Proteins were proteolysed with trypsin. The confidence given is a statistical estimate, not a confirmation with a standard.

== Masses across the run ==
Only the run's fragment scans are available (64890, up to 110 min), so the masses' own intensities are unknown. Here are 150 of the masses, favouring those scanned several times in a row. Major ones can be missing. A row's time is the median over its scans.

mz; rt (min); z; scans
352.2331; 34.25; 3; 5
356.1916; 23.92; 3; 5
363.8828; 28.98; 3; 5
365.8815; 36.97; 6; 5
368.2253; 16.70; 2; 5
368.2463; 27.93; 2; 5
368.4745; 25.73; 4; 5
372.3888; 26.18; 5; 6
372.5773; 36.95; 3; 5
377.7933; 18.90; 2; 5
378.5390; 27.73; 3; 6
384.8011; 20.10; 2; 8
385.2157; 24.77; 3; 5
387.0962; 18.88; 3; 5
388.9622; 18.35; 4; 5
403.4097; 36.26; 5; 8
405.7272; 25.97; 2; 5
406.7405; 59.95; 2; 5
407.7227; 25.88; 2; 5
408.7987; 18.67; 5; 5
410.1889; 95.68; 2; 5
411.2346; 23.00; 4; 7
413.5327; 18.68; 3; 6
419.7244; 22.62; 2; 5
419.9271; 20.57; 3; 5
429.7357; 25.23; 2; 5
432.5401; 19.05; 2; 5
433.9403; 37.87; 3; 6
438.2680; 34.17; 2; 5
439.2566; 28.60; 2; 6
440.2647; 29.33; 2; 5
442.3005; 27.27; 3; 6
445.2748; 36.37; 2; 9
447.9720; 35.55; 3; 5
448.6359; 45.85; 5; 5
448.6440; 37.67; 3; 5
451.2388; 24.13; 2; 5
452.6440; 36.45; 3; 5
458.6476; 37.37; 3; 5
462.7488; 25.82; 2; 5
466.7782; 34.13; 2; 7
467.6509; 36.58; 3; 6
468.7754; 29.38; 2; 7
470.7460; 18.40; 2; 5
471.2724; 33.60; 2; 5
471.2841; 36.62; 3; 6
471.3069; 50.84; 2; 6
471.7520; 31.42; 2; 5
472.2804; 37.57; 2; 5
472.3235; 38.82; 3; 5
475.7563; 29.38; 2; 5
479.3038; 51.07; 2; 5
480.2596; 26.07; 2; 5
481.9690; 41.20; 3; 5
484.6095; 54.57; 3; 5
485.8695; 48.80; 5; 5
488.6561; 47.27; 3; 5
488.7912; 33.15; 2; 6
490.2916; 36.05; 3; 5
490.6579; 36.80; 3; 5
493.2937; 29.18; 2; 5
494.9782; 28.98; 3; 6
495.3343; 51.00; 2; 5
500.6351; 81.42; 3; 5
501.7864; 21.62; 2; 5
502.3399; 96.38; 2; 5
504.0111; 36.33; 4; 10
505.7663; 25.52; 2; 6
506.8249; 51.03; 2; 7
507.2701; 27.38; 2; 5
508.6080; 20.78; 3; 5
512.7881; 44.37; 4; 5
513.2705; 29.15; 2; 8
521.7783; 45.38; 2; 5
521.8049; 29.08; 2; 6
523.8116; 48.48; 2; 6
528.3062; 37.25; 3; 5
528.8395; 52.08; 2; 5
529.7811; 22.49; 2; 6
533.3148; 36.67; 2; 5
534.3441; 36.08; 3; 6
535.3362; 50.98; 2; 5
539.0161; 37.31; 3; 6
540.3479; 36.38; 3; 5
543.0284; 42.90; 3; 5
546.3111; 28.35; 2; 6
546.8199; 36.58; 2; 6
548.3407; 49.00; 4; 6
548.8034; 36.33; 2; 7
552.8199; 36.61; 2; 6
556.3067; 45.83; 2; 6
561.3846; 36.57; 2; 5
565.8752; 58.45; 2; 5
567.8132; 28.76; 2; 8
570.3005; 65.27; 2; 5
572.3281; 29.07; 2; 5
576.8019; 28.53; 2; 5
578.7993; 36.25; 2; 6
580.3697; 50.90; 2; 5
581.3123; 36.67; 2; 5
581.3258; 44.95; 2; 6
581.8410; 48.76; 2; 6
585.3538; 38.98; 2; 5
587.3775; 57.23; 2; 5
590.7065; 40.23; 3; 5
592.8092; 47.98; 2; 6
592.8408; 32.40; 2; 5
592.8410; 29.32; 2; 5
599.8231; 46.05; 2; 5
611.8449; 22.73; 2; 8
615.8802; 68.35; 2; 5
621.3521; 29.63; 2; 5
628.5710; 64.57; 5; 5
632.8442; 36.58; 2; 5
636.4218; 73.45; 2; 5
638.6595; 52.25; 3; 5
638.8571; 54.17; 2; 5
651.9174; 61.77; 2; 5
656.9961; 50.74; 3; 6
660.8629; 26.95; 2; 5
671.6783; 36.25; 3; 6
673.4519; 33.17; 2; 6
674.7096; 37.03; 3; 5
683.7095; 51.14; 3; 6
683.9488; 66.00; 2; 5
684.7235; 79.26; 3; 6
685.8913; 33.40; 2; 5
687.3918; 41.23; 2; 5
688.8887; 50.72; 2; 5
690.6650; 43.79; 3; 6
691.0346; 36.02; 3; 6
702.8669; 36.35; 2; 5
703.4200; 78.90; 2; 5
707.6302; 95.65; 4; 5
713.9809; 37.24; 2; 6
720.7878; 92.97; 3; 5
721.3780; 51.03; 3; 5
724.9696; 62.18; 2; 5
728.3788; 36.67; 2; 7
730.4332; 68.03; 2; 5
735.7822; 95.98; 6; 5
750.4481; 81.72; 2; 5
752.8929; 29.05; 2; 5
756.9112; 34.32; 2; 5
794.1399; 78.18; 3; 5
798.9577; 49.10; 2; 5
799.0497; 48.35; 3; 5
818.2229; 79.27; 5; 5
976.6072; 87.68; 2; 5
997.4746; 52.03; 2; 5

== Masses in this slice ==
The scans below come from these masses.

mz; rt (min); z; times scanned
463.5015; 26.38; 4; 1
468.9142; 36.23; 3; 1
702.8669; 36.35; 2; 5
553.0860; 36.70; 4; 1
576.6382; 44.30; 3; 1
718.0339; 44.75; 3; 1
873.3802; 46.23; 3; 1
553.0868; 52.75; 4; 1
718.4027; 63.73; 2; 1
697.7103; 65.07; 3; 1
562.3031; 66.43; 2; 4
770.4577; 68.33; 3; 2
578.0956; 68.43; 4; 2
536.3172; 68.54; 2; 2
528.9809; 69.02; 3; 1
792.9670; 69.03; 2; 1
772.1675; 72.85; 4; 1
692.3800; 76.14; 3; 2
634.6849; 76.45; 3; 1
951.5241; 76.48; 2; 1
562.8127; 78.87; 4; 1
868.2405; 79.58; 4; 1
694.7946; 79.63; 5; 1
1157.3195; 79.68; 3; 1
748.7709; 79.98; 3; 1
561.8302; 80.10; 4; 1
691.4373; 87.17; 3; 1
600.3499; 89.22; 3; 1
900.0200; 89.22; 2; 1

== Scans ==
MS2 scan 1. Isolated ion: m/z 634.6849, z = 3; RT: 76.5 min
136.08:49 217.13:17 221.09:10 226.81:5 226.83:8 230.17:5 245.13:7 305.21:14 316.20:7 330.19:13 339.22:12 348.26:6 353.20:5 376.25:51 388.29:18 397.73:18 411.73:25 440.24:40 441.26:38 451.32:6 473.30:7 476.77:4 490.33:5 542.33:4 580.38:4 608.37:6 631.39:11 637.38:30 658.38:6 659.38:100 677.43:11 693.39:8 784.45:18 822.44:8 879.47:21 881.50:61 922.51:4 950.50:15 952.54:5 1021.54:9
Hits:
  [TMTpro]-APWYGAAPFK[TMTpro]GE - very strong
Identified fragments:
* 136.08 = imm(Y)
* 217.13 = internal PF-28
* 221.09 = internal YG
* 245.13 = internal PF
* 305.21 = cleaved tag
* 348.26 = a(1)
* 376.25 = b(1)
* 441.26 = y(5)^2+
* 473.30 = b(2)
* 476.77 = y(6)^2+
* 490.33 = internal K[TMTpro]G
* 580.38 = internal FK[TMTpro]
* 631.39 = a(3)
* 637.38 = y(3)
* 659.38 = b(3)
* 677.43 = internal PFK[TMTpro]
* 784.45 = y(4)
* 822.44 = b(4)
* 879.47 = b(5)
* 881.50 = y(5)
* 922.51 = a(6)
* 950.50 = b(6)
* 952.54 = y(6)
* 1021.54 = b(7)

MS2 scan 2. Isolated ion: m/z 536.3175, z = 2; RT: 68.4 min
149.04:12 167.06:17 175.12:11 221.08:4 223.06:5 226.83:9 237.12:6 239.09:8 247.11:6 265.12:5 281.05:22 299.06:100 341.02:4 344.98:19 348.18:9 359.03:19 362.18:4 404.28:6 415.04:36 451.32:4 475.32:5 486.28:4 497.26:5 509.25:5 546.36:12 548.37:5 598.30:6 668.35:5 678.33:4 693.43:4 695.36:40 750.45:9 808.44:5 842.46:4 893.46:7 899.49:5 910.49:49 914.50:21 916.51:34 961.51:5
Hits:
  [TMTpro]-VAAFGFR - strong
Identified fragments:
* 175.12 = y(1)
* 362.18 = y(3)-17
* 404.28 = b(1)
* 475.32 = b(2)
* 509.25 = y(4)-17
* 546.36 = b(3)
* 668.35 = y(6)
* 693.43 = b(4)
* 750.45 = b(5)

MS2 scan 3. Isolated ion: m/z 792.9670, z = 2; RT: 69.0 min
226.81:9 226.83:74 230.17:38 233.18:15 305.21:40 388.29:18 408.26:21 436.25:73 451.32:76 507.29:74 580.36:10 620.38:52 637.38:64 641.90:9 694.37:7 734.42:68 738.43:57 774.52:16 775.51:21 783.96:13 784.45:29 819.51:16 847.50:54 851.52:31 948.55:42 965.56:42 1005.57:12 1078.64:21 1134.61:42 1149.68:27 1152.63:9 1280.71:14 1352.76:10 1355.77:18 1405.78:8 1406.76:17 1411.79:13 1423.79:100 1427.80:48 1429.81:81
Hits:
  [TMTpro]-MALNLTGEK[TMTpro] - very strong
Identified fragments:
* 305.21 = cleaved tag
* 408.26 = a(1)
* 436.25 = b(1)
* 451.32 = y(1)
* 507.29 = b(2)
* 580.36 = y(2)
* 620.38 = b(3)
* 637.38 = y(3)
* 734.42 = b(4)
* 738.43 = y(4)
* 783.96 = prec-18^2+
* 784.45 = prec-17^2+
* 819.51 = a(5)
* 847.50 = b(5)
* 851.52 = y(5)
* 948.55 = b(6)
* 965.56 = y(6)
* 1005.57 = b(7)
* 1078.64 = y(7)
* 1134.61 = b(8)
* 1149.68 = y(8)

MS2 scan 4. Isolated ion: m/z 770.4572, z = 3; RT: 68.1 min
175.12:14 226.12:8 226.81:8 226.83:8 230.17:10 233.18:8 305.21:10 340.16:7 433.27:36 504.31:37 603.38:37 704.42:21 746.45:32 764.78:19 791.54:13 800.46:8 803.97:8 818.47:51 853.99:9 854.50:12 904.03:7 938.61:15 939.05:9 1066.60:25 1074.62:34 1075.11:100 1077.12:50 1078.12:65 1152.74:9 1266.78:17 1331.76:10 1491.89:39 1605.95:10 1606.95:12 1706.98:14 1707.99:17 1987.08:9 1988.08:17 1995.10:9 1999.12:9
Hits:
  [TMTpro]-QAVTNPQNTLFAIK[TMTpro]R - very strong
Identified fragments:
* 175.12 = y(1)
* 226.12 = internal PQ
* 305.21 = cleaved tag
* 340.16 = internal NPQ
* 433.27 = b(1)
* 504.31 = b(2)
* 603.38 = b(3)
* 704.42 = b(4)
* 746.45 = y(10)^2+
* 764.78 = prec-17^3+
* 791.54 = y(4)
* 800.46 = b(5)-18
* 818.47 = b(5)
* 853.99 = y(12)^2+
* 854.50 = y(12)^2+ isotope
* 938.61 = y(5)
* 939.05 = y(14)^2+
* 1152.74 = y(7)
* 1266.78 = y(8)
* 1491.89 = y(10)
* 1605.95 = y(11)
* 1606.95 = y(11) isotope
* 1706.98 = y(12)
* 1707.99 = y(12) isotope

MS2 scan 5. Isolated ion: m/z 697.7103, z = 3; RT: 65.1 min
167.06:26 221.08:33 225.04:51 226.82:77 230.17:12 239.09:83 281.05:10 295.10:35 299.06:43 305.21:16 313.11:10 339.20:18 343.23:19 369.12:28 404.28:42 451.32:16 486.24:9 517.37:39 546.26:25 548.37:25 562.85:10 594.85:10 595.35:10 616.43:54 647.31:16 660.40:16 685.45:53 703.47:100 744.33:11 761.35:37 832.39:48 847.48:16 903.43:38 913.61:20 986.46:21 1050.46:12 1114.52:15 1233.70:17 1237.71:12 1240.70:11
Hits:
  [TMTpro]-VIVSPLQM[Oxidation]AANTGGQER - very strong
Identified fragments:
* 305.21 = cleaved tag
* 339.20 = internal PLQ
* 404.28 = b(1)
* 486.24 = internal PLQM[Oxidation]
* 517.37 = b(2)
* 546.26 = y(5)
* 616.43 = b(3)
* 647.31 = y(6)
* 685.45 = b(4)-18
* 703.47 = b(4)
* 744.33 = y(7)-17
* 761.35 = y(7)
* 832.39 = y(8)
* 903.43 = y(9)
* 913.61 = b(6)
* 986.46 = y(10)-64
* 1050.46 = y(10)
* 1114.52 = y(11)-64

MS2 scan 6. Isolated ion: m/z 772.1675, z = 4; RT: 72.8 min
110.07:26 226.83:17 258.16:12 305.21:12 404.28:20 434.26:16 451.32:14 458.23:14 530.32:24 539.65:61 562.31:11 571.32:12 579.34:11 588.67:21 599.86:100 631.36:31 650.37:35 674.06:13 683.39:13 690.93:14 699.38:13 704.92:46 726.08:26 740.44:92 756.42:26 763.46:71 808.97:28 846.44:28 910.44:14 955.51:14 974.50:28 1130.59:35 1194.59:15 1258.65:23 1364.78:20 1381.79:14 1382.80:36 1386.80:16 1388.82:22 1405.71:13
Hits:
  [TMTpro]-EQFGK[TMTpro]PIAHFQGVQFQLAEM[Oxidation]R - very strong
Identified fragments:
* 110.07 = imm(H)
* 258.16 = y(2)-64
* 305.21 = cleaved tag
* 434.26 = b(1)
* 458.23 = y(4)-64
* 539.65 = b(9)^3+
* 562.31 = b(2)
* 571.32 = y(5)-64
* 588.67 = b(10)^3+
* 599.86 = b(5)^2+
* 631.36 = b(11)^3+
* 650.37 = b(12)^3+
* 683.39 = b(13)^3+
* 699.38 = y(6)-64
* 704.92 = b(7)^2+
* 726.08 = b(14)^3+
* 740.44 = b(8)^2+
* 808.97 = b(9)^2+
* 846.44 = y(7)-64
* 910.44 = y(7)
* 974.50 = y(8)-64
* 1130.59 = y(10)-64
* 1194.59 = y(10)
* 1258.65 = y(11)-64
* 1405.71 = y(12)-64

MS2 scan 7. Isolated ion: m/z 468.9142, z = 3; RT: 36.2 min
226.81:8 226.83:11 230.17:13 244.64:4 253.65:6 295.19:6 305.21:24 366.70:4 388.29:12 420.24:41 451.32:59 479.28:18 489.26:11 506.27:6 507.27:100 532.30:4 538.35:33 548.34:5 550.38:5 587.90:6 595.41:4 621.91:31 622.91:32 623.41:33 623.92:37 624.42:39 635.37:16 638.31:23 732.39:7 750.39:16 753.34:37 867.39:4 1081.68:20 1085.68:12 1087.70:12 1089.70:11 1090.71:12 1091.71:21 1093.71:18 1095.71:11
Hits:
  [TMTpro]-DSMDNSK[TMTpro] - very strong
Identified fragments:
* 305.21 = cleaved tag
* 420.24 = b(1)
* 451.32 = y(1)
* 479.28 = a(2)
* 489.26 = b(2)-18
* 507.27 = b(2)
* 538.35 = y(2)
* 635.37 = y(3)-17
* 638.31 = b(3)
* 750.39 = y(4)-17
* 753.34 = b(4)
* 867.39 = b(5)

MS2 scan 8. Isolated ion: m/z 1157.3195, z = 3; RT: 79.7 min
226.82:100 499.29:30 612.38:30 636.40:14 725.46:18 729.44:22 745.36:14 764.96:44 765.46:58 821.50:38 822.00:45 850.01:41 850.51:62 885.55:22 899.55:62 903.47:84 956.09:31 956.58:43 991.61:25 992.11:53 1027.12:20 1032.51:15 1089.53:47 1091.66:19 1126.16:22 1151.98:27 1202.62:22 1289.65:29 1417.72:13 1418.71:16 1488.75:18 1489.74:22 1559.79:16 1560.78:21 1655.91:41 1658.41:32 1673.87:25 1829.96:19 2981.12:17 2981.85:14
Hits:
  [TMTpro]-GHIINK[TMTpro]GEAIGVIAAQSIGEPGTQLTMR - very strong
Identified fragments:
* 499.29 = b(2)
* 612.38 = b(3)
* 636.40 = b(6)^2+
* 725.46 = b(4)
* 729.44 = b(8)^2+
* 764.96 = b(9)^2+
* 765.46 = b(9)^2+ isotope
* 821.50 = b(10)^2+
* 822.00 = b(10)^2+ isotope
* 850.01 = b(11)^2+
* 850.51 = b(11)^2+ isotope
* 899.55 = b(12)^2+
* 903.47 = y(8)
* 956.09 = b(13)^2+
* 956.58 = b(13)^2+ isotope
* 991.61 = b(14)^2+
* 992.11 = b(14)^2+ isotope
* 1027.12 = b(15)^2+
* 1032.51 = y(9)
* 1089.53 = y(10)
* 1126.16 = b(17)-17^2+
* 1202.62 = y(11)
* 1289.65 = y(12)
* 1417.72 = y(13)
* 1488.75 = y(14)
* 1489.74 = y(14) isotope
* 1559.79 = y(15)

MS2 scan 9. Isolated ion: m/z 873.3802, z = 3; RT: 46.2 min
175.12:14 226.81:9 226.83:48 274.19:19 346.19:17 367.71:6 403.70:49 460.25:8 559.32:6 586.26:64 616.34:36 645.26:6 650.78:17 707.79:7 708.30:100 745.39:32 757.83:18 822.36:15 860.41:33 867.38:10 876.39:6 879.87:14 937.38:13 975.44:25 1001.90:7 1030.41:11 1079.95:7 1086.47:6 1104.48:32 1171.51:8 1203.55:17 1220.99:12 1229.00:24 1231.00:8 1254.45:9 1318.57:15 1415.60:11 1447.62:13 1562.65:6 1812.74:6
Hits:
  [TMTpro]-RDDDSYDEDVEDDEGVGEVR - very strong
Identified fragments:
* 175.12 = y(1)
* 274.19 = y(2)
* 346.19 = b(3)^2+
* 403.70 = b(4)^2+
* 460.25 = y(4)
* 559.32 = y(5)
* 586.26 = b(7)^2+
* 616.34 = y(6)
* 650.78 = b(8)^2+
* 708.30 = b(9)^2+
* 745.39 = y(7)
* 757.83 = b(10)^2+
* 822.36 = b(11)^2+
* 860.41 = y(8)
* 867.38 = prec-18^3+
* 876.39 = b(5)-17
* 879.87 = b(12)^2+
* 937.38 = b(13)^2+
* 975.44 = y(9)
* 1001.90 = b(14)^2+
* 1030.41 = b(15)^2+
* 1079.95 = b(16)^2+
* 1086.47 = y(10)-18
* 1104.48 = y(10)
* 1171.51 = b(7)
* 1203.55 = y(11)
* 1318.57 = y(12)
* 1415.60 = b(9)
* 1447.62 = y(13)
* 1562.65 = y(14)
* 1812.74 = y(16)

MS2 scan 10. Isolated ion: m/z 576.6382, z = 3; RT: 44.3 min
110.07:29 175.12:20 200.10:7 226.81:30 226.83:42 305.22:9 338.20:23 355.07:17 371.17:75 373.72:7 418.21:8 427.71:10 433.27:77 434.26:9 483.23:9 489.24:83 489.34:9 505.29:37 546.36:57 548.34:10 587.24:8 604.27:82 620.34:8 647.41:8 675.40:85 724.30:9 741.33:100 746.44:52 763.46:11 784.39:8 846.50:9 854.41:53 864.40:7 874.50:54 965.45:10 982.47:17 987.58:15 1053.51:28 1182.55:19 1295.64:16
Hits:
  [TMTpro]-QLEAQLHDANER - very strong
Identified fragments:
* 110.07 = imm(H)
* 175.12 = y(1)
* 200.10 = internal AQ
* 305.22 = cleaved tag
* 371.17 = y(6)^2+
* 418.21 = y(3)
* 427.71 = y(7)^2+
* 433.27 = b(1)
* 483.23 = y(8)-17^2+
* 489.24 = y(4)
* 546.36 = b(2)
* 587.24 = y(5)-17
* 604.27 = y(5)
* 620.34 = b(8)^2+
* 647.41 = a(3)
* 675.40 = b(3)
* 724.30 = y(6)-17
* 741.33 = y(6)
* 746.44 = b(4)
* 846.50 = a(5)
* 854.41 = y(7)
* 874.50 = b(5)
* 965.45 = y(8)-17
* 982.47 = y(8)
* 987.58 = b(6)
* 1053.51 = y(9)
* 1182.55 = y(10)
* 1295.64 = y(11)

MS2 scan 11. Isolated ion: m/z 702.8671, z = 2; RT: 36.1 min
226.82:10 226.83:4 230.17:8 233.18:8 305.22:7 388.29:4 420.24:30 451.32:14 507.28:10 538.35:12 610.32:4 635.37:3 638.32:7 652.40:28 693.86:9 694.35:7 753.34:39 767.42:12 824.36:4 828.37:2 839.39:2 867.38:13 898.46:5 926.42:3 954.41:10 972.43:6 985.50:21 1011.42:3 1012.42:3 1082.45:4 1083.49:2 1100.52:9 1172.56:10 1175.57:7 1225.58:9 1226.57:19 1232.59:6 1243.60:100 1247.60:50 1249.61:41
The same neutral mass as scan 7, in a different charge state and at about the same time. Recurring here: scan 7's b(1), b(2), b(3), b(4), b(5), y(1) and y(2).
Hits:
  [TMTpro]-DSMDNSK[TMTpro] - very strong
Identified fragments:
* 305.22 = cleaved tag
* 420.24 = b(1)
* 451.32 = y(1)
* 507.28 = b(2)
* 538.35 = y(2)
* 610.32 = a(3)
* 635.37 = y(3)-17
* 638.32 = b(3)
* 652.40 = y(3)
* 693.86 = prec-18^2+
* 694.35 = prec-17^2+
* 753.34 = b(4)
* 767.42 = y(4)
* 839.39 = a(5)
* 867.38 = b(5)
* 898.46 = y(5)
* 926.42 = a(6)
* 954.41 = b(6)
* 985.50 = y(6)

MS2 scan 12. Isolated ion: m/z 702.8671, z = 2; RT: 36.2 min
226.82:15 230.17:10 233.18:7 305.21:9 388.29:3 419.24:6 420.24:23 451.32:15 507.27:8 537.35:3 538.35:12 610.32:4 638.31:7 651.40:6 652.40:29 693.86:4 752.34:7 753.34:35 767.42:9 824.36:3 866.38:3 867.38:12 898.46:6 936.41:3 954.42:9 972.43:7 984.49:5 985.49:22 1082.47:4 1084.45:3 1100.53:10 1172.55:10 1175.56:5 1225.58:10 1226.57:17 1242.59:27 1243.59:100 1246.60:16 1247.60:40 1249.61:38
The same precursor as scan 11 and at about the same time. The peaks in common include scan 11's b(5), b(6), y(1), y(2), y(3), y(4), y(5) and y(6).
Hits:
  [TMTpro]-DSMDNSK[TMTpro] - very strong
Identified fragments:
* 305.21 = cleaved tag
* 420.24 = b(1)
* 451.32 = y(1)
* 507.27 = b(2)
* 538.35 = y(2)
* 610.32 = a(3)
* 638.31 = b(3)
* 652.40 = y(3)
* 693.86 = prec-18^2+
* 753.34 = b(4)
* 767.42 = y(4)
* 867.38 = b(5)
* 898.46 = y(5)
* 936.41 = b(6)-18
* 954.42 = b(6)
* 985.49 = y(6)

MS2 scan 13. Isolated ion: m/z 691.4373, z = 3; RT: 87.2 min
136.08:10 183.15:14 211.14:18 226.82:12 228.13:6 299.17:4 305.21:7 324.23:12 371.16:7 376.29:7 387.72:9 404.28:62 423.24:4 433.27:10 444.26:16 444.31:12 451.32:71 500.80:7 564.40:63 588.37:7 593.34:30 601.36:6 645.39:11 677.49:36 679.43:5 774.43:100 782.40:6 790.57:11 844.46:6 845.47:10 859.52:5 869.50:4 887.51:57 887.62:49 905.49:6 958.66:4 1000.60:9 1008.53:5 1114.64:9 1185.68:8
Hits:
  [TMTpro]-VPSGEIINAPLLLK[TMTpro] - very strong
Identified fragments:
* 183.15 = internal PL-28
* 211.14 = internal PL
* 228.13 = internal IN
* 299.17 = internal INA
* 305.21 = cleaved tag
* 324.23 = internal PLL
* 371.16 = internal PSGE
* 376.29 = a(1)
* 404.28 = b(1)
* 444.31 = y(5)^2+
* 451.32 = y(1)
* 564.40 = y(2)
* 588.37 = b(3)
* 645.39 = b(4)
* 677.49 = y(3)
* 774.43 = b(5)
* 790.57 = y(4)
* 859.52 = a(6)
* 869.50 = b(6)-18
* 887.51 = b(6)
* 887.62 = y(5)
* 958.66 = y(6)
* 1000.60 = b(7)
* 1114.64 = b(8)
* 1185.68 = b(9)

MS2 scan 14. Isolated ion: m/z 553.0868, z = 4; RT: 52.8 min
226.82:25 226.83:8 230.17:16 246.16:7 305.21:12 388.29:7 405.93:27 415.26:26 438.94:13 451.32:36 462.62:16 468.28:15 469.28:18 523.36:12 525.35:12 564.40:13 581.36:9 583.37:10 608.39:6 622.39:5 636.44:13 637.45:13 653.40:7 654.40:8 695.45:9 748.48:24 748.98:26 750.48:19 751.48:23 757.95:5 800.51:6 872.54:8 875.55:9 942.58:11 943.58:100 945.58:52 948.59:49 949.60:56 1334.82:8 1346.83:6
Hits:
  [TMTpro]-IK[TMTpro]AQGHAAEMLK[TMTpro] - very strong
Identified fragments:
* 305.21 = cleaved tag
* 415.26 = b(6)^3+
* 438.94 = b(7)^3+
* 451.32 = y(1)
* 462.62 = b(8)^3+
* 525.35 = b(4)^2+
* 564.40 = y(2)
* 622.39 = b(6)^2+
* 695.45 = y(3)
* 757.95 = b(9)^2+

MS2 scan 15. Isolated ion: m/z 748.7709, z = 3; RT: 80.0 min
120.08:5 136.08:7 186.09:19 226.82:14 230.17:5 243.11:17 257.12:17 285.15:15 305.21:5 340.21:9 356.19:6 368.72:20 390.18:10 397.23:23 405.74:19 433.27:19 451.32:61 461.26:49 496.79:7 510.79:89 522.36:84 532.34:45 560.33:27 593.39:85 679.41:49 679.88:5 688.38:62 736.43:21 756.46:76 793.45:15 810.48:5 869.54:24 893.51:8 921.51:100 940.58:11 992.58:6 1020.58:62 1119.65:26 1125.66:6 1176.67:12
Hits:
  [TMTpro]-QVFGGQVVGQALYAAK[TMTpro] - very strong
Identified fragments:
* 120.08 = imm(F)
* 136.08 = imm(Y)
* 186.09 = internal GQ
* 243.11 = internal GGQ
* 257.12 = internal GQA
* 285.15 = internal GQV
* 305.21 = cleaved tag
* 356.19 = internal VGQA
* 390.18 = internal FGGQ
* 433.27 = b(1)
* 451.32 = y(1)
* 522.36 = y(2)
* 532.34 = b(2)
* 593.39 = y(3)
* 679.41 = b(3)
* 736.43 = b(4)
* 756.46 = y(4)
* 793.45 = b(5)
* 869.54 = y(5)
* 893.51 = a(6)
* 921.51 = b(6)
* 940.58 = y(6)
* 992.58 = a(7)
* 1020.58 = b(7)
* 1119.65 = b(8)
* 1125.66 = y(8)
* 1176.67 = b(9)

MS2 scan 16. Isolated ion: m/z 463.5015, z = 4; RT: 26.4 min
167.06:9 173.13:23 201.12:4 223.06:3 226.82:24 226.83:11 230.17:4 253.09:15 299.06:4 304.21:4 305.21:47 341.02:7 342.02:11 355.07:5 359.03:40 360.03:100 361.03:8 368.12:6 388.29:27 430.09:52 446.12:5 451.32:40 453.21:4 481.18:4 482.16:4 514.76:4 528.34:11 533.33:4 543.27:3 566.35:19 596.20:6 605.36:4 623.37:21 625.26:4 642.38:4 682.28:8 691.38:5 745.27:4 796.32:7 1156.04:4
Hits: unassigned

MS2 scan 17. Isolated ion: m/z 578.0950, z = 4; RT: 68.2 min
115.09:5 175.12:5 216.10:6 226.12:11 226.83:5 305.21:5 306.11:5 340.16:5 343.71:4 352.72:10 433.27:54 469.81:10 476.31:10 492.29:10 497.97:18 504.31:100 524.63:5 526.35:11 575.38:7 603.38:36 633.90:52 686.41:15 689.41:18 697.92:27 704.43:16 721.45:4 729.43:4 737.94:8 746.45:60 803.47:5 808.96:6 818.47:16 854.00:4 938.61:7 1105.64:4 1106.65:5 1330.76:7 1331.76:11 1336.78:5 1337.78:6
The same neutral mass as scan 4, at another charge and at about the same time. The peaks in common include scan 4's b(2), b(3), b(4), b(5), y(1), y(5), y(10)^2+ and y(12)^2+.
Hits:
  [TMTpro]-QAVTNPQNTLFAIK[TMTpro]R - very strong
Identified fragments:
* 175.12 = y(1)
* 216.10 = internal TN
* 226.12 = internal PQ
* 305.21 = cleaved tag
* 340.16 = internal NPQ
* 433.27 = b(1)
* 469.81 = y(5)^2+
* 476.31 = a(2)
* 497.97 = y(10)^3+
* 504.31 = b(2)
* 526.35 = y(6)^2+
* 575.38 = a(3)
* 603.38 = b(3)
* 633.90 = y(8)^2+
* 686.41 = b(4)-18
* 689.41 = y(9)-17^2+
* 697.92 = y(9)^2+
* 704.43 = b(4)
* 737.94 = y(10)-17^2+
* 746.45 = y(10)^2+
* 803.47 = y(11)^2+
* 818.47 = b(5)
* 854.00 = y(12)^2+
* 938.61 = y(5)

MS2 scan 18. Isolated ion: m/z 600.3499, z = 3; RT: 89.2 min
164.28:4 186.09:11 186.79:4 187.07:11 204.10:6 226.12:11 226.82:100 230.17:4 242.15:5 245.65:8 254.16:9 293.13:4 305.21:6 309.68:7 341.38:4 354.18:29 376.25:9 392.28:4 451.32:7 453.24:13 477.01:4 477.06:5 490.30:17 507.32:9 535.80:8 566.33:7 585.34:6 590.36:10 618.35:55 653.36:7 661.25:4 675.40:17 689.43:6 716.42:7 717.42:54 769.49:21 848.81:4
Hits:
  [TMTpro]-ANQVPQQVLSLLQG - strong
Identified fragments:
* 186.09 = y(2)-18
* 187.07 = y(2)-17
* 204.10 = y(2)
* 305.21 = cleaved tag
* 354.18 = internal PQQ
* 376.25 = b(1)
* 453.24 = internal QVPQ
* 490.30 = b(2)
* 566.33 = internal PQQVL
* 590.36 = a(3)
* 618.35 = b(3)
* 653.36 = internal PQQVLS
* 689.43 = a(4)
* 717.42 = b(4)

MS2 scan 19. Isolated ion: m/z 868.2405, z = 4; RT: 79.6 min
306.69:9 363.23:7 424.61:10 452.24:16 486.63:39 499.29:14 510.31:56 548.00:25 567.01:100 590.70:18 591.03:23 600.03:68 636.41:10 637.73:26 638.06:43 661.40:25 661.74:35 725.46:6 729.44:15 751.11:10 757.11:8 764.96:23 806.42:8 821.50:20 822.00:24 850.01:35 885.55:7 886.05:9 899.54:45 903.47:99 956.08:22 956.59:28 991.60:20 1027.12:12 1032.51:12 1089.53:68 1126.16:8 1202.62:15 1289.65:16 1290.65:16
Same neutral mass as scan 8, at another charge and at about the same time. Recurring here: that scan's b(13)^2+, b(14)^2+, b(15)^2+, y(8), y(9), y(10), y(11) and y(12).
Hits:
  [TMTpro]-GHIINK[TMTpro]GEAIGVIAAQSIGEPGTQLTMR - very strong
Identified fragments:
* 306.69 = b(3)^2+
* 363.23 = b(4)^2+
* 424.61 = b(6)^3+
* 452.24 = y(8)^2+
* 486.63 = b(8)^3+
* 499.29 = b(2)
* 510.31 = b(9)^3+
* 548.00 = b(10)^3+
* 567.01 = b(11)^3+
* 600.03 = b(12)^3+
* 636.41 = b(6)^2+
* 637.73 = b(13)^3+
* 638.06 = b(13)^3+ isotope
* 661.40 = b(14)^3+
* 661.74 = b(14)^3+ isotope
* 725.46 = b(4)
* 729.44 = b(8)^2+
* 764.96 = b(9)^2+
* 806.42 = y(7)
* 821.50 = b(10)^2+
* 822.00 = b(10)^2+ isotope
* 850.01 = b(11)^2+
* 899.54 = b(12)^2+
* 903.47 = y(8)
* 956.08 = b(13)^2+
* 956.59 = b(13)^2+ isotope
* 991.60 = b(14)^2+
* 1027.12 = b(15)^2+
* 1032.51 = y(9)
* 1089.53 = y(10)
* 1126.16 = b(17)-17^2+
* 1202.62 = y(11)
* 1289.65 = y(12)
* 1290.65 = y(12) isotope

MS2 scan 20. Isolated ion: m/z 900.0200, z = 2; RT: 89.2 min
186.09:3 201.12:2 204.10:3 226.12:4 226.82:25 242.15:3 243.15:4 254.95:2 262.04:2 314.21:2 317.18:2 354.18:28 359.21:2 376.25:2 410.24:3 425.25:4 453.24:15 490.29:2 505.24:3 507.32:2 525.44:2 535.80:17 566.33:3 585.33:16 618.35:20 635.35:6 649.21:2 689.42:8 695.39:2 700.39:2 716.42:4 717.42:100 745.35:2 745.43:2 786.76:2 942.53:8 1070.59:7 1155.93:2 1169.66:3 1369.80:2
Same neutral mass as scan 18, in a different charge state and at about the same time. Recurring here: that scan's b(1), b(2), b(3), b(4) and y(2).
Hits:
  [TMTpro]-ANQVPQQVLSLLQG - very strong
Identified fragments:
* 186.09 = y(2)-18
* 201.12 = internal LS
* 204.10 = y(2)
* 226.12 = internal PQ
* 242.15 = internal LQ
* 314.21 = internal LSL
* 317.18 = y(3)
* 354.18 = internal PQQ
* 376.25 = b(1)
* 453.24 = internal QVPQ
* 490.29 = b(2)
* 566.33 = internal PQQVL
* 618.35 = b(3)
* 689.42 = a(4)
* 700.39 = b(4)-17
* 717.42 = b(4)
* 942.53 = b(6)
* 1070.59 = b(7)
* 1169.66 = b(8)

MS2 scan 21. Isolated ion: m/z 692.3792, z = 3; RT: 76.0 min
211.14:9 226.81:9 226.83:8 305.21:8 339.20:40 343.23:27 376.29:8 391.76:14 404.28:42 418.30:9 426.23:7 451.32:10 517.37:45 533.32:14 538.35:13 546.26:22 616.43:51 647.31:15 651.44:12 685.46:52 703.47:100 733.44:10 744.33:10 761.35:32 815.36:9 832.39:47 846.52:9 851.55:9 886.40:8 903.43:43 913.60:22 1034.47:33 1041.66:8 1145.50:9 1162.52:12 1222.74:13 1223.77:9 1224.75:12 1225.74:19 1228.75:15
Compared with scan 5, this peptide measures about 15.99 Da lighter. Recurring here: scan 5's b(3), b(4), b(6), y(5), y(6), y(7), y(8) and y(9). Moved by the same mass: that scan's y(10) to 1034.47.
Hits:
  [TMTpro]-VIVSPLQMAANTGGQER - very strong
Identified fragments:
* 211.14 = internal PL
* 305.21 = cleaved tag
* 339.20 = internal PLQ
* 376.29 = a(1)
* 404.28 = b(1)
* 426.23 = internal SPLQ
* 517.37 = b(2)
* 546.26 = y(5)
* 616.43 = b(3)
* 647.31 = y(6)
* 685.46 = b(4)-18
* 703.47 = b(4)
* 744.33 = y(7)-17
* 761.35 = y(7)
* 815.36 = y(8)-17
* 832.39 = y(8)
* 886.40 = y(9)-17
* 903.43 = y(9)
* 913.60 = b(6)
* 1034.47 = y(10)
* 1041.66 = b(7)
* 1145.50 = y(11)-17
* 1162.52 = y(11)
Likely interfering peptide: [TMTpro]-LDSILSK[TMTpro] [z=2] - y(1) 451.32, b(2) 533.32, y(2) 538.35, y(3) 651.44, b(4) 733.44, b(5) 846.52, y(5) 851.55

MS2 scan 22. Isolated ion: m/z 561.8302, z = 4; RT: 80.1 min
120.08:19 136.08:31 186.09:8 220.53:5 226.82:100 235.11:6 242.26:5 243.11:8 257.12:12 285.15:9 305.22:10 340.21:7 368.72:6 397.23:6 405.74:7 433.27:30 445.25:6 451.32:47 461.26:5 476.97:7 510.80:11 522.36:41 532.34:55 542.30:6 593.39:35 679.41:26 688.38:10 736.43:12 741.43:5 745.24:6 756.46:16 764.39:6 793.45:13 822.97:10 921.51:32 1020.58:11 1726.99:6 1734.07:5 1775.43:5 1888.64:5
The same neutral mass as scan 15, in a different charge state and at about the same time. Recurring here: scan 15's b(4), b(5), b(6), b(7), y(1), y(2), y(3) and y(4).
Hits:
  [TMTpro]-QVFGGQVVGQALYAAK[TMTpro] - very strong
Identified fragments:
* 120.08 = imm(F)
* 136.08 = imm(Y)
* 186.09 = internal GQ
* 235.11 = internal YA
* 243.11 = internal GGQ
* 257.12 = internal GQA
* 285.15 = internal GQV
* 305.22 = cleaved tag
* 433.27 = b(1)
* 451.32 = y(1)
* 522.36 = y(2)
* 532.34 = b(2)
* 593.39 = y(3)
* 679.41 = b(3)
* 736.43 = b(4)
* 756.46 = y(4)
* 793.45 = b(5)
* 921.51 = b(6)
* 1020.58 = b(7)

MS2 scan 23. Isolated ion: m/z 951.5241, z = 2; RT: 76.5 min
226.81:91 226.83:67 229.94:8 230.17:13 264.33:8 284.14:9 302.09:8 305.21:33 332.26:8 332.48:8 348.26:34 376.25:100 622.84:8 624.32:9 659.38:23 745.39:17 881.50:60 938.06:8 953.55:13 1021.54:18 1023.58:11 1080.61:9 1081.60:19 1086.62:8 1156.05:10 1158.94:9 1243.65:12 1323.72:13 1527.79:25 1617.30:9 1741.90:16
The same neutral mass as scan 1, at another charge and at about the same time. The peaks in common include that scan's b(1), b(3), b(7) and y(5).
Hits:
  [TMTpro]-APWYGAAPFK[TMTpro]GE - strong
Identified fragments:
* 305.21 = cleaved tag
* 348.26 = a(1)
* 376.25 = b(1)
* 659.38 = b(3)
* 881.50 = y(5)
* 1021.54 = b(7)
* 1023.58 = y(7)
* 1243.65 = y(9)

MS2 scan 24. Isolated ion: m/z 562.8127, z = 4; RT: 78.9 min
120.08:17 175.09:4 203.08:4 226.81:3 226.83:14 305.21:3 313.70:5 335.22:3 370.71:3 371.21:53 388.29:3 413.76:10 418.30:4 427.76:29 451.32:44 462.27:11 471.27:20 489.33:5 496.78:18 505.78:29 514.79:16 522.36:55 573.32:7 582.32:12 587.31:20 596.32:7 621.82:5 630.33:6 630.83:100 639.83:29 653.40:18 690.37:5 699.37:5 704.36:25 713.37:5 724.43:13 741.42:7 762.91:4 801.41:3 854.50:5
Hits:
  [TMTpro]-IAHDISSYSFVAMAK[TMTpro] - very strong
Identified fragments:
* 120.08 = imm(F)
* 175.09 = internal AM-28
* 203.08 = internal AM
* 305.21 = cleaved tag
* 313.70 = b(3)^2+
* 371.21 = b(4)^2+
* 418.30 = b(1)
* 427.76 = b(5)^2+
* 451.32 = y(1)
* 462.27 = b(6)-18^2+
* 471.27 = b(6)^2+
* 489.33 = b(2)
* 505.78 = b(7)-18^2+
* 514.79 = b(7)^2+
* 522.36 = y(2)
* 596.32 = b(8)^2+
* 630.83 = b(9)-18^2+
* 639.83 = b(9)^2+
* 653.40 = y(3)
* 704.36 = b(10)-18^2+
* 713.37 = b(10)^2+
* 724.43 = y(4)
* 741.42 = b(4)
* 762.91 = b(11)^2+
* 854.50 = b(5)

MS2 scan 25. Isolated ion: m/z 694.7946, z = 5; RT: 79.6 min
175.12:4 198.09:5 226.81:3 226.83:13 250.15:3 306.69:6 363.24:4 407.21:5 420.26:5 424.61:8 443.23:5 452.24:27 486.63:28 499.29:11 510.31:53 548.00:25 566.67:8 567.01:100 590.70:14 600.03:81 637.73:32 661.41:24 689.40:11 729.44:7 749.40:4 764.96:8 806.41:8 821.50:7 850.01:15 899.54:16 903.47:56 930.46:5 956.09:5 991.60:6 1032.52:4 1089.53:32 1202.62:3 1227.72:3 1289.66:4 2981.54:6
The same neutral mass as scan 8, in a different charge state and at about the same time. Recurring here: that scan's b(12)^2+, b(13)^2+, b(14)^2+, y(8), y(9), y(10), y(11) and y(12).
Hits:
  [TMTpro]-GHIINK[TMTpro]GEAIGVIAAQSIGEPGTQLTMR - very strong
Identified fragments:
* 175.12 = y(1)
* 250.15 = b(2)^2+
* 306.69 = b(3)^2+
* 363.24 = b(4)^2+
* 407.21 = y(3)
* 420.26 = b(5)^2+
* 424.61 = b(6)^3+
* 443.23 = y(8)-18^2+
* 452.24 = y(8)^2+
* 486.63 = b(8)^3+
* 499.29 = b(2)
* 510.31 = b(9)^3+
* 548.00 = b(10)^3+
* 567.01 = b(11)^3+
* 600.03 = b(12)^3+
* 637.73 = b(13)^3+
* 661.41 = b(14)^3+
* 729.44 = b(8)^2+
* 749.40 = y(6)
* 764.96 = b(9)^2+
* 806.41 = y(7)
* 821.50 = b(10)^2+
* 850.01 = b(11)^2+
* 899.54 = b(12)^2+
* 903.47 = y(8)
* 956.09 = b(13)^2+
* 991.60 = b(14)^2+
* 1032.52 = y(9)
* 1089.53 = y(10)
* 1202.62 = y(11)
* 1289.66 = y(12)

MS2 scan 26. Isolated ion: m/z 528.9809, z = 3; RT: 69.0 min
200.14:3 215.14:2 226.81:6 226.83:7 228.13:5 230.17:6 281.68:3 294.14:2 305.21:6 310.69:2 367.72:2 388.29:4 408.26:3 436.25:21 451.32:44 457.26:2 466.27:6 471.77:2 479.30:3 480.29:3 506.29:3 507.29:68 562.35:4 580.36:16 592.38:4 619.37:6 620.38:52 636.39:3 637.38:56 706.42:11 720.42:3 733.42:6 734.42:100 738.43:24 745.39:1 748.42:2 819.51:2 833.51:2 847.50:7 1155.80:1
The same neutral mass as scan 3, in a different charge state and at about the same time. Shared peaks include that scan's b(2), b(3), b(4), b(5), y(1), y(2), y(3) and y(4).
Hits:
  [TMTpro]-MALNLTGEK[TMTpro] - very strong
Identified fragments:
* 200.14 = internal LN-28
* 215.14 = internal LT
* 228.13 = internal LN
* 281.68 = y(2)-18^2+
* 305.21 = cleaved tag
* 408.26 = a(1)
* 436.25 = b(1)
* 451.32 = y(1)
* 479.30 = a(2)
* 507.29 = b(2)
* 562.35 = y(2)-18
* 580.36 = y(2)
* 592.38 = a(3)
* 619.37 = y(3)-18
* 620.38 = b(3)
* 637.38 = y(3)
* 706.42 = a(4)
* 720.42 = y(4)-18
* 734.42 = b(4)
* 738.43 = y(4)
* 819.51 = a(5)
* 833.51 = y(5)-18
* 847.50 = b(5)

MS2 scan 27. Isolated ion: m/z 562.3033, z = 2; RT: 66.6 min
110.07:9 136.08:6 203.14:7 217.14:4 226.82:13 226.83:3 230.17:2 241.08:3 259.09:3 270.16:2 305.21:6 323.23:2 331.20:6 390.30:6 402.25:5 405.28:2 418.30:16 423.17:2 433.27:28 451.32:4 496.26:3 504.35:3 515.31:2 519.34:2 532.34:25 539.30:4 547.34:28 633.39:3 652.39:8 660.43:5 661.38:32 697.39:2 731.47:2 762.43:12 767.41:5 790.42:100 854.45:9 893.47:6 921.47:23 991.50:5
Hits:
  [TMTpro]-QVEEMLA - strong
Identified fragments:
* 203.14 = y(2)
* 241.08 = internal EE-18
* 259.09 = internal EE
* 305.21 = cleaved tag
* 405.28 = a(1)
* 433.27 = b(1)
* 504.35 = a(2)
* 515.31 = b(2)-17
* 532.34 = b(2)
* 633.39 = a(3)
* 661.38 = b(3)
* 762.43 = a(4)
* 790.42 = b(4)
* 893.47 = a(5)
* 921.47 = b(5)

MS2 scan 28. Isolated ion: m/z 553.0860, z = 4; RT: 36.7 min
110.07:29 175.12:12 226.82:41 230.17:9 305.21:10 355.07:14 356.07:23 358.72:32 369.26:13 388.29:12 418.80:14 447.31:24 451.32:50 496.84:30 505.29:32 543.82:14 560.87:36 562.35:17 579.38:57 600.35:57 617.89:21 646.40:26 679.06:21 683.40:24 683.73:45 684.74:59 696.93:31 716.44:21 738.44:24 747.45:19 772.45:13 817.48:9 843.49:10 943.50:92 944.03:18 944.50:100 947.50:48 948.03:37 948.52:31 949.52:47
Hits:
  [TMTpro]-K[TMTpro]VGVQNGTTHQK[TMTpro] - very strong
Identified fragments:
* 110.07 = imm(H)
* 305.21 = cleaved tag
* 358.72 = y(3)^2+
* 369.26 = b(1)^2+
* 418.80 = b(2)^2+
* 447.31 = b(3)^2+
* 451.32 = y(1)
* 496.84 = b(4)^2+
* 560.87 = b(5)^2+
* 562.35 = y(2)-17
* 579.38 = y(2)
* 617.89 = b(6)^2+
* 646.40 = b(7)^2+
* 696.93 = b(8)^2+
* 716.44 = y(3)
* 738.44 = b(9)-18^2+
* 747.45 = b(9)^2+
* 817.48 = y(4)

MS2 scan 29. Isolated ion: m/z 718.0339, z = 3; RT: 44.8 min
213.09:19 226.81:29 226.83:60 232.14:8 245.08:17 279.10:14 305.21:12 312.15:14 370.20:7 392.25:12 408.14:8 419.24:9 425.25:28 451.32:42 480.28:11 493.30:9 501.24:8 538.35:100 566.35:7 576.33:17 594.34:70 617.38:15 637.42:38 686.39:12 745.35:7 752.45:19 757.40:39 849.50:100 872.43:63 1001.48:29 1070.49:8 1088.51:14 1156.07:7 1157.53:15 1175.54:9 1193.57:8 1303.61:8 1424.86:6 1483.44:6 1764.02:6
Hits:
  [TMTpro]-STTYDESSQPDVSK[TMTpro] - very strong
Identified fragments:
* 213.09 = internal PD
* 245.08 = internal DE
* 279.10 = internal YD
* 305.21 = cleaved tag
* 312.15 = internal PDV
* 392.25 = b(1)
* 408.14 = internal YDE
* 425.25 = y(5)^2+
* 451.32 = y(1)
* 480.28 = y(6)-18^2+
* 493.30 = b(2)
* 538.35 = y(2)
* 566.35 = a(3)
* 576.33 = b(3)-18
* 594.34 = b(3)
* 637.42 = y(3)
* 752.45 = y(4)
* 757.40 = b(4)
* 849.50 = y(5)
* 872.43 = b(5)
* 1001.48 = b(6)
* 1070.49 = b(7)-18
* 1088.51 = b(7)
* 1157.53 = b(8)-18
* 1175.54 = b(8)
* 1303.61 = b(9)

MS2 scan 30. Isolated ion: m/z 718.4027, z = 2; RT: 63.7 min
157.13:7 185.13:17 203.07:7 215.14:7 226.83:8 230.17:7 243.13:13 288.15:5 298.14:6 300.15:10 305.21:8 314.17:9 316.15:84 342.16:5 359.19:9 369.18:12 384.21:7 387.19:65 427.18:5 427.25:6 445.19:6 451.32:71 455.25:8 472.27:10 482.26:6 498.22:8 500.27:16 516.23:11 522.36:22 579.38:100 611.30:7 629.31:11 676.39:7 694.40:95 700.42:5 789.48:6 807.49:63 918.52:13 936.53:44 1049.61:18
Hits:
  SDLALELDGAK[TMTpro] - very strong
Identified fragments:
* 157.13 = internal LA-28
* 185.13 = internal LA
* 203.07 = b(2)
* 215.14 = internal LE-28
* 243.13 = internal LE
* 288.15 = a(3)
* 298.14 = b(3)-18
* 300.15 = internal DLA
* 305.21 = cleaved tag
* 314.17 = internal ALE
* 316.15 = b(3)
* 359.19 = a(4)
* 369.18 = b(4)-18
* 387.19 = b(4)
* 427.25 = internal LALE
* 451.32 = y(1)
* 472.27 = a(5)
* 482.26 = b(5)-18
* 500.27 = b(5)
* 522.36 = y(2)
* 579.38 = y(3)
* 611.30 = b(6)-18
* 629.31 = b(6)
* 676.39 = y(4)-18
* 694.40 = y(4)
* 789.48 = y(5)-18
* 807.49 = y(5)
* 918.52 = y(6)-18
* 936.53 = y(6)
* 1049.61 = y(7)

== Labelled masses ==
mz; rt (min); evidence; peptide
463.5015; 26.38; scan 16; unlabelled
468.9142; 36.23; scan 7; [TMTpro]-DSMDNSK[TMTpro]
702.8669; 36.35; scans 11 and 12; [TMTpro]-DSMDNSK[TMTpro]
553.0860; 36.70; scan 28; [TMTpro]-K[TMTpro]VGVQNGTTHQK[TMTpro]
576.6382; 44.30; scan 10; [TMTpro]-QLEAQLHDANER
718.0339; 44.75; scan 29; [TMTpro]-STTYDESSQPDVSK[TMTpro]
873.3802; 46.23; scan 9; [TMTpro]-RDDDSYDEDVEDDEGVGEVR
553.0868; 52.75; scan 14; [TMTpro]-IK[TMTpro]AQGHAAEMLK[TMTpro]
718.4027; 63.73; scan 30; SDLALELDGAK[TMTpro]
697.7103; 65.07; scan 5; [TMTpro]-VIVSPLQM[Oxidation]AANTGGQER
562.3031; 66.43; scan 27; [TMTpro]-QVEEMLA
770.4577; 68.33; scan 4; [TMTpro]-QAVTNPQNTLFAIK[TMTpro]R
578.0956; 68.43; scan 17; [TMTpro]-QAVTNPQNTLFAIK[TMTpro]R
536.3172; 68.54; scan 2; [TMTpro]-VAAFGFR
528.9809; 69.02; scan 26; [TMTpro]-MALNLTGEK[TMTpro]
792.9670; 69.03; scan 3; [TMTpro]-MALNLTGEK[TMTpro]
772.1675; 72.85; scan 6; [TMTpro]-EQFGK[TMTpro]PIAHFQGVQFQLAEM[Oxidation]R
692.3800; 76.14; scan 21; [TMTpro]-VIVSPLQMAANTGGQER
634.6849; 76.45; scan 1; [TMTpro]-APWYGAAPFK[TMTpro]GE
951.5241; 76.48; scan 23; [TMTpro]-APWYGAAPFK[TMTpro]GE
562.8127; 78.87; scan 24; [TMTpro]-IAHDISSYSFVAMAK[TMTpro]
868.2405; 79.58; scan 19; [TMTpro]-GHIINK[TMTpro]GEAIGVIAAQSIGEPGTQLTMR
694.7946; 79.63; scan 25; [TMTpro]-GHIINK[TMTpro]GEAIGVIAAQSIGEPGTQLTMR
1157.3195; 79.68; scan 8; [TMTpro]-GHIINK[TMTpro]GEAIGVIAAQSIGEPGTQLTMR
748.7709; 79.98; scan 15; [TMTpro]-QVFGGQVVGQALYAAK[TMTpro]
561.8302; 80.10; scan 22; [TMTpro]-QVFGGQVVGQALYAAK[TMTpro]
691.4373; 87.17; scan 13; [TMTpro]-VPSGEIINAPLLLK[TMTpro]
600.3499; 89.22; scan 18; [TMTpro]-ANQVPQQVLSLLQG
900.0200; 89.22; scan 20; [TMTpro]-ANQVPQQVLSLLQG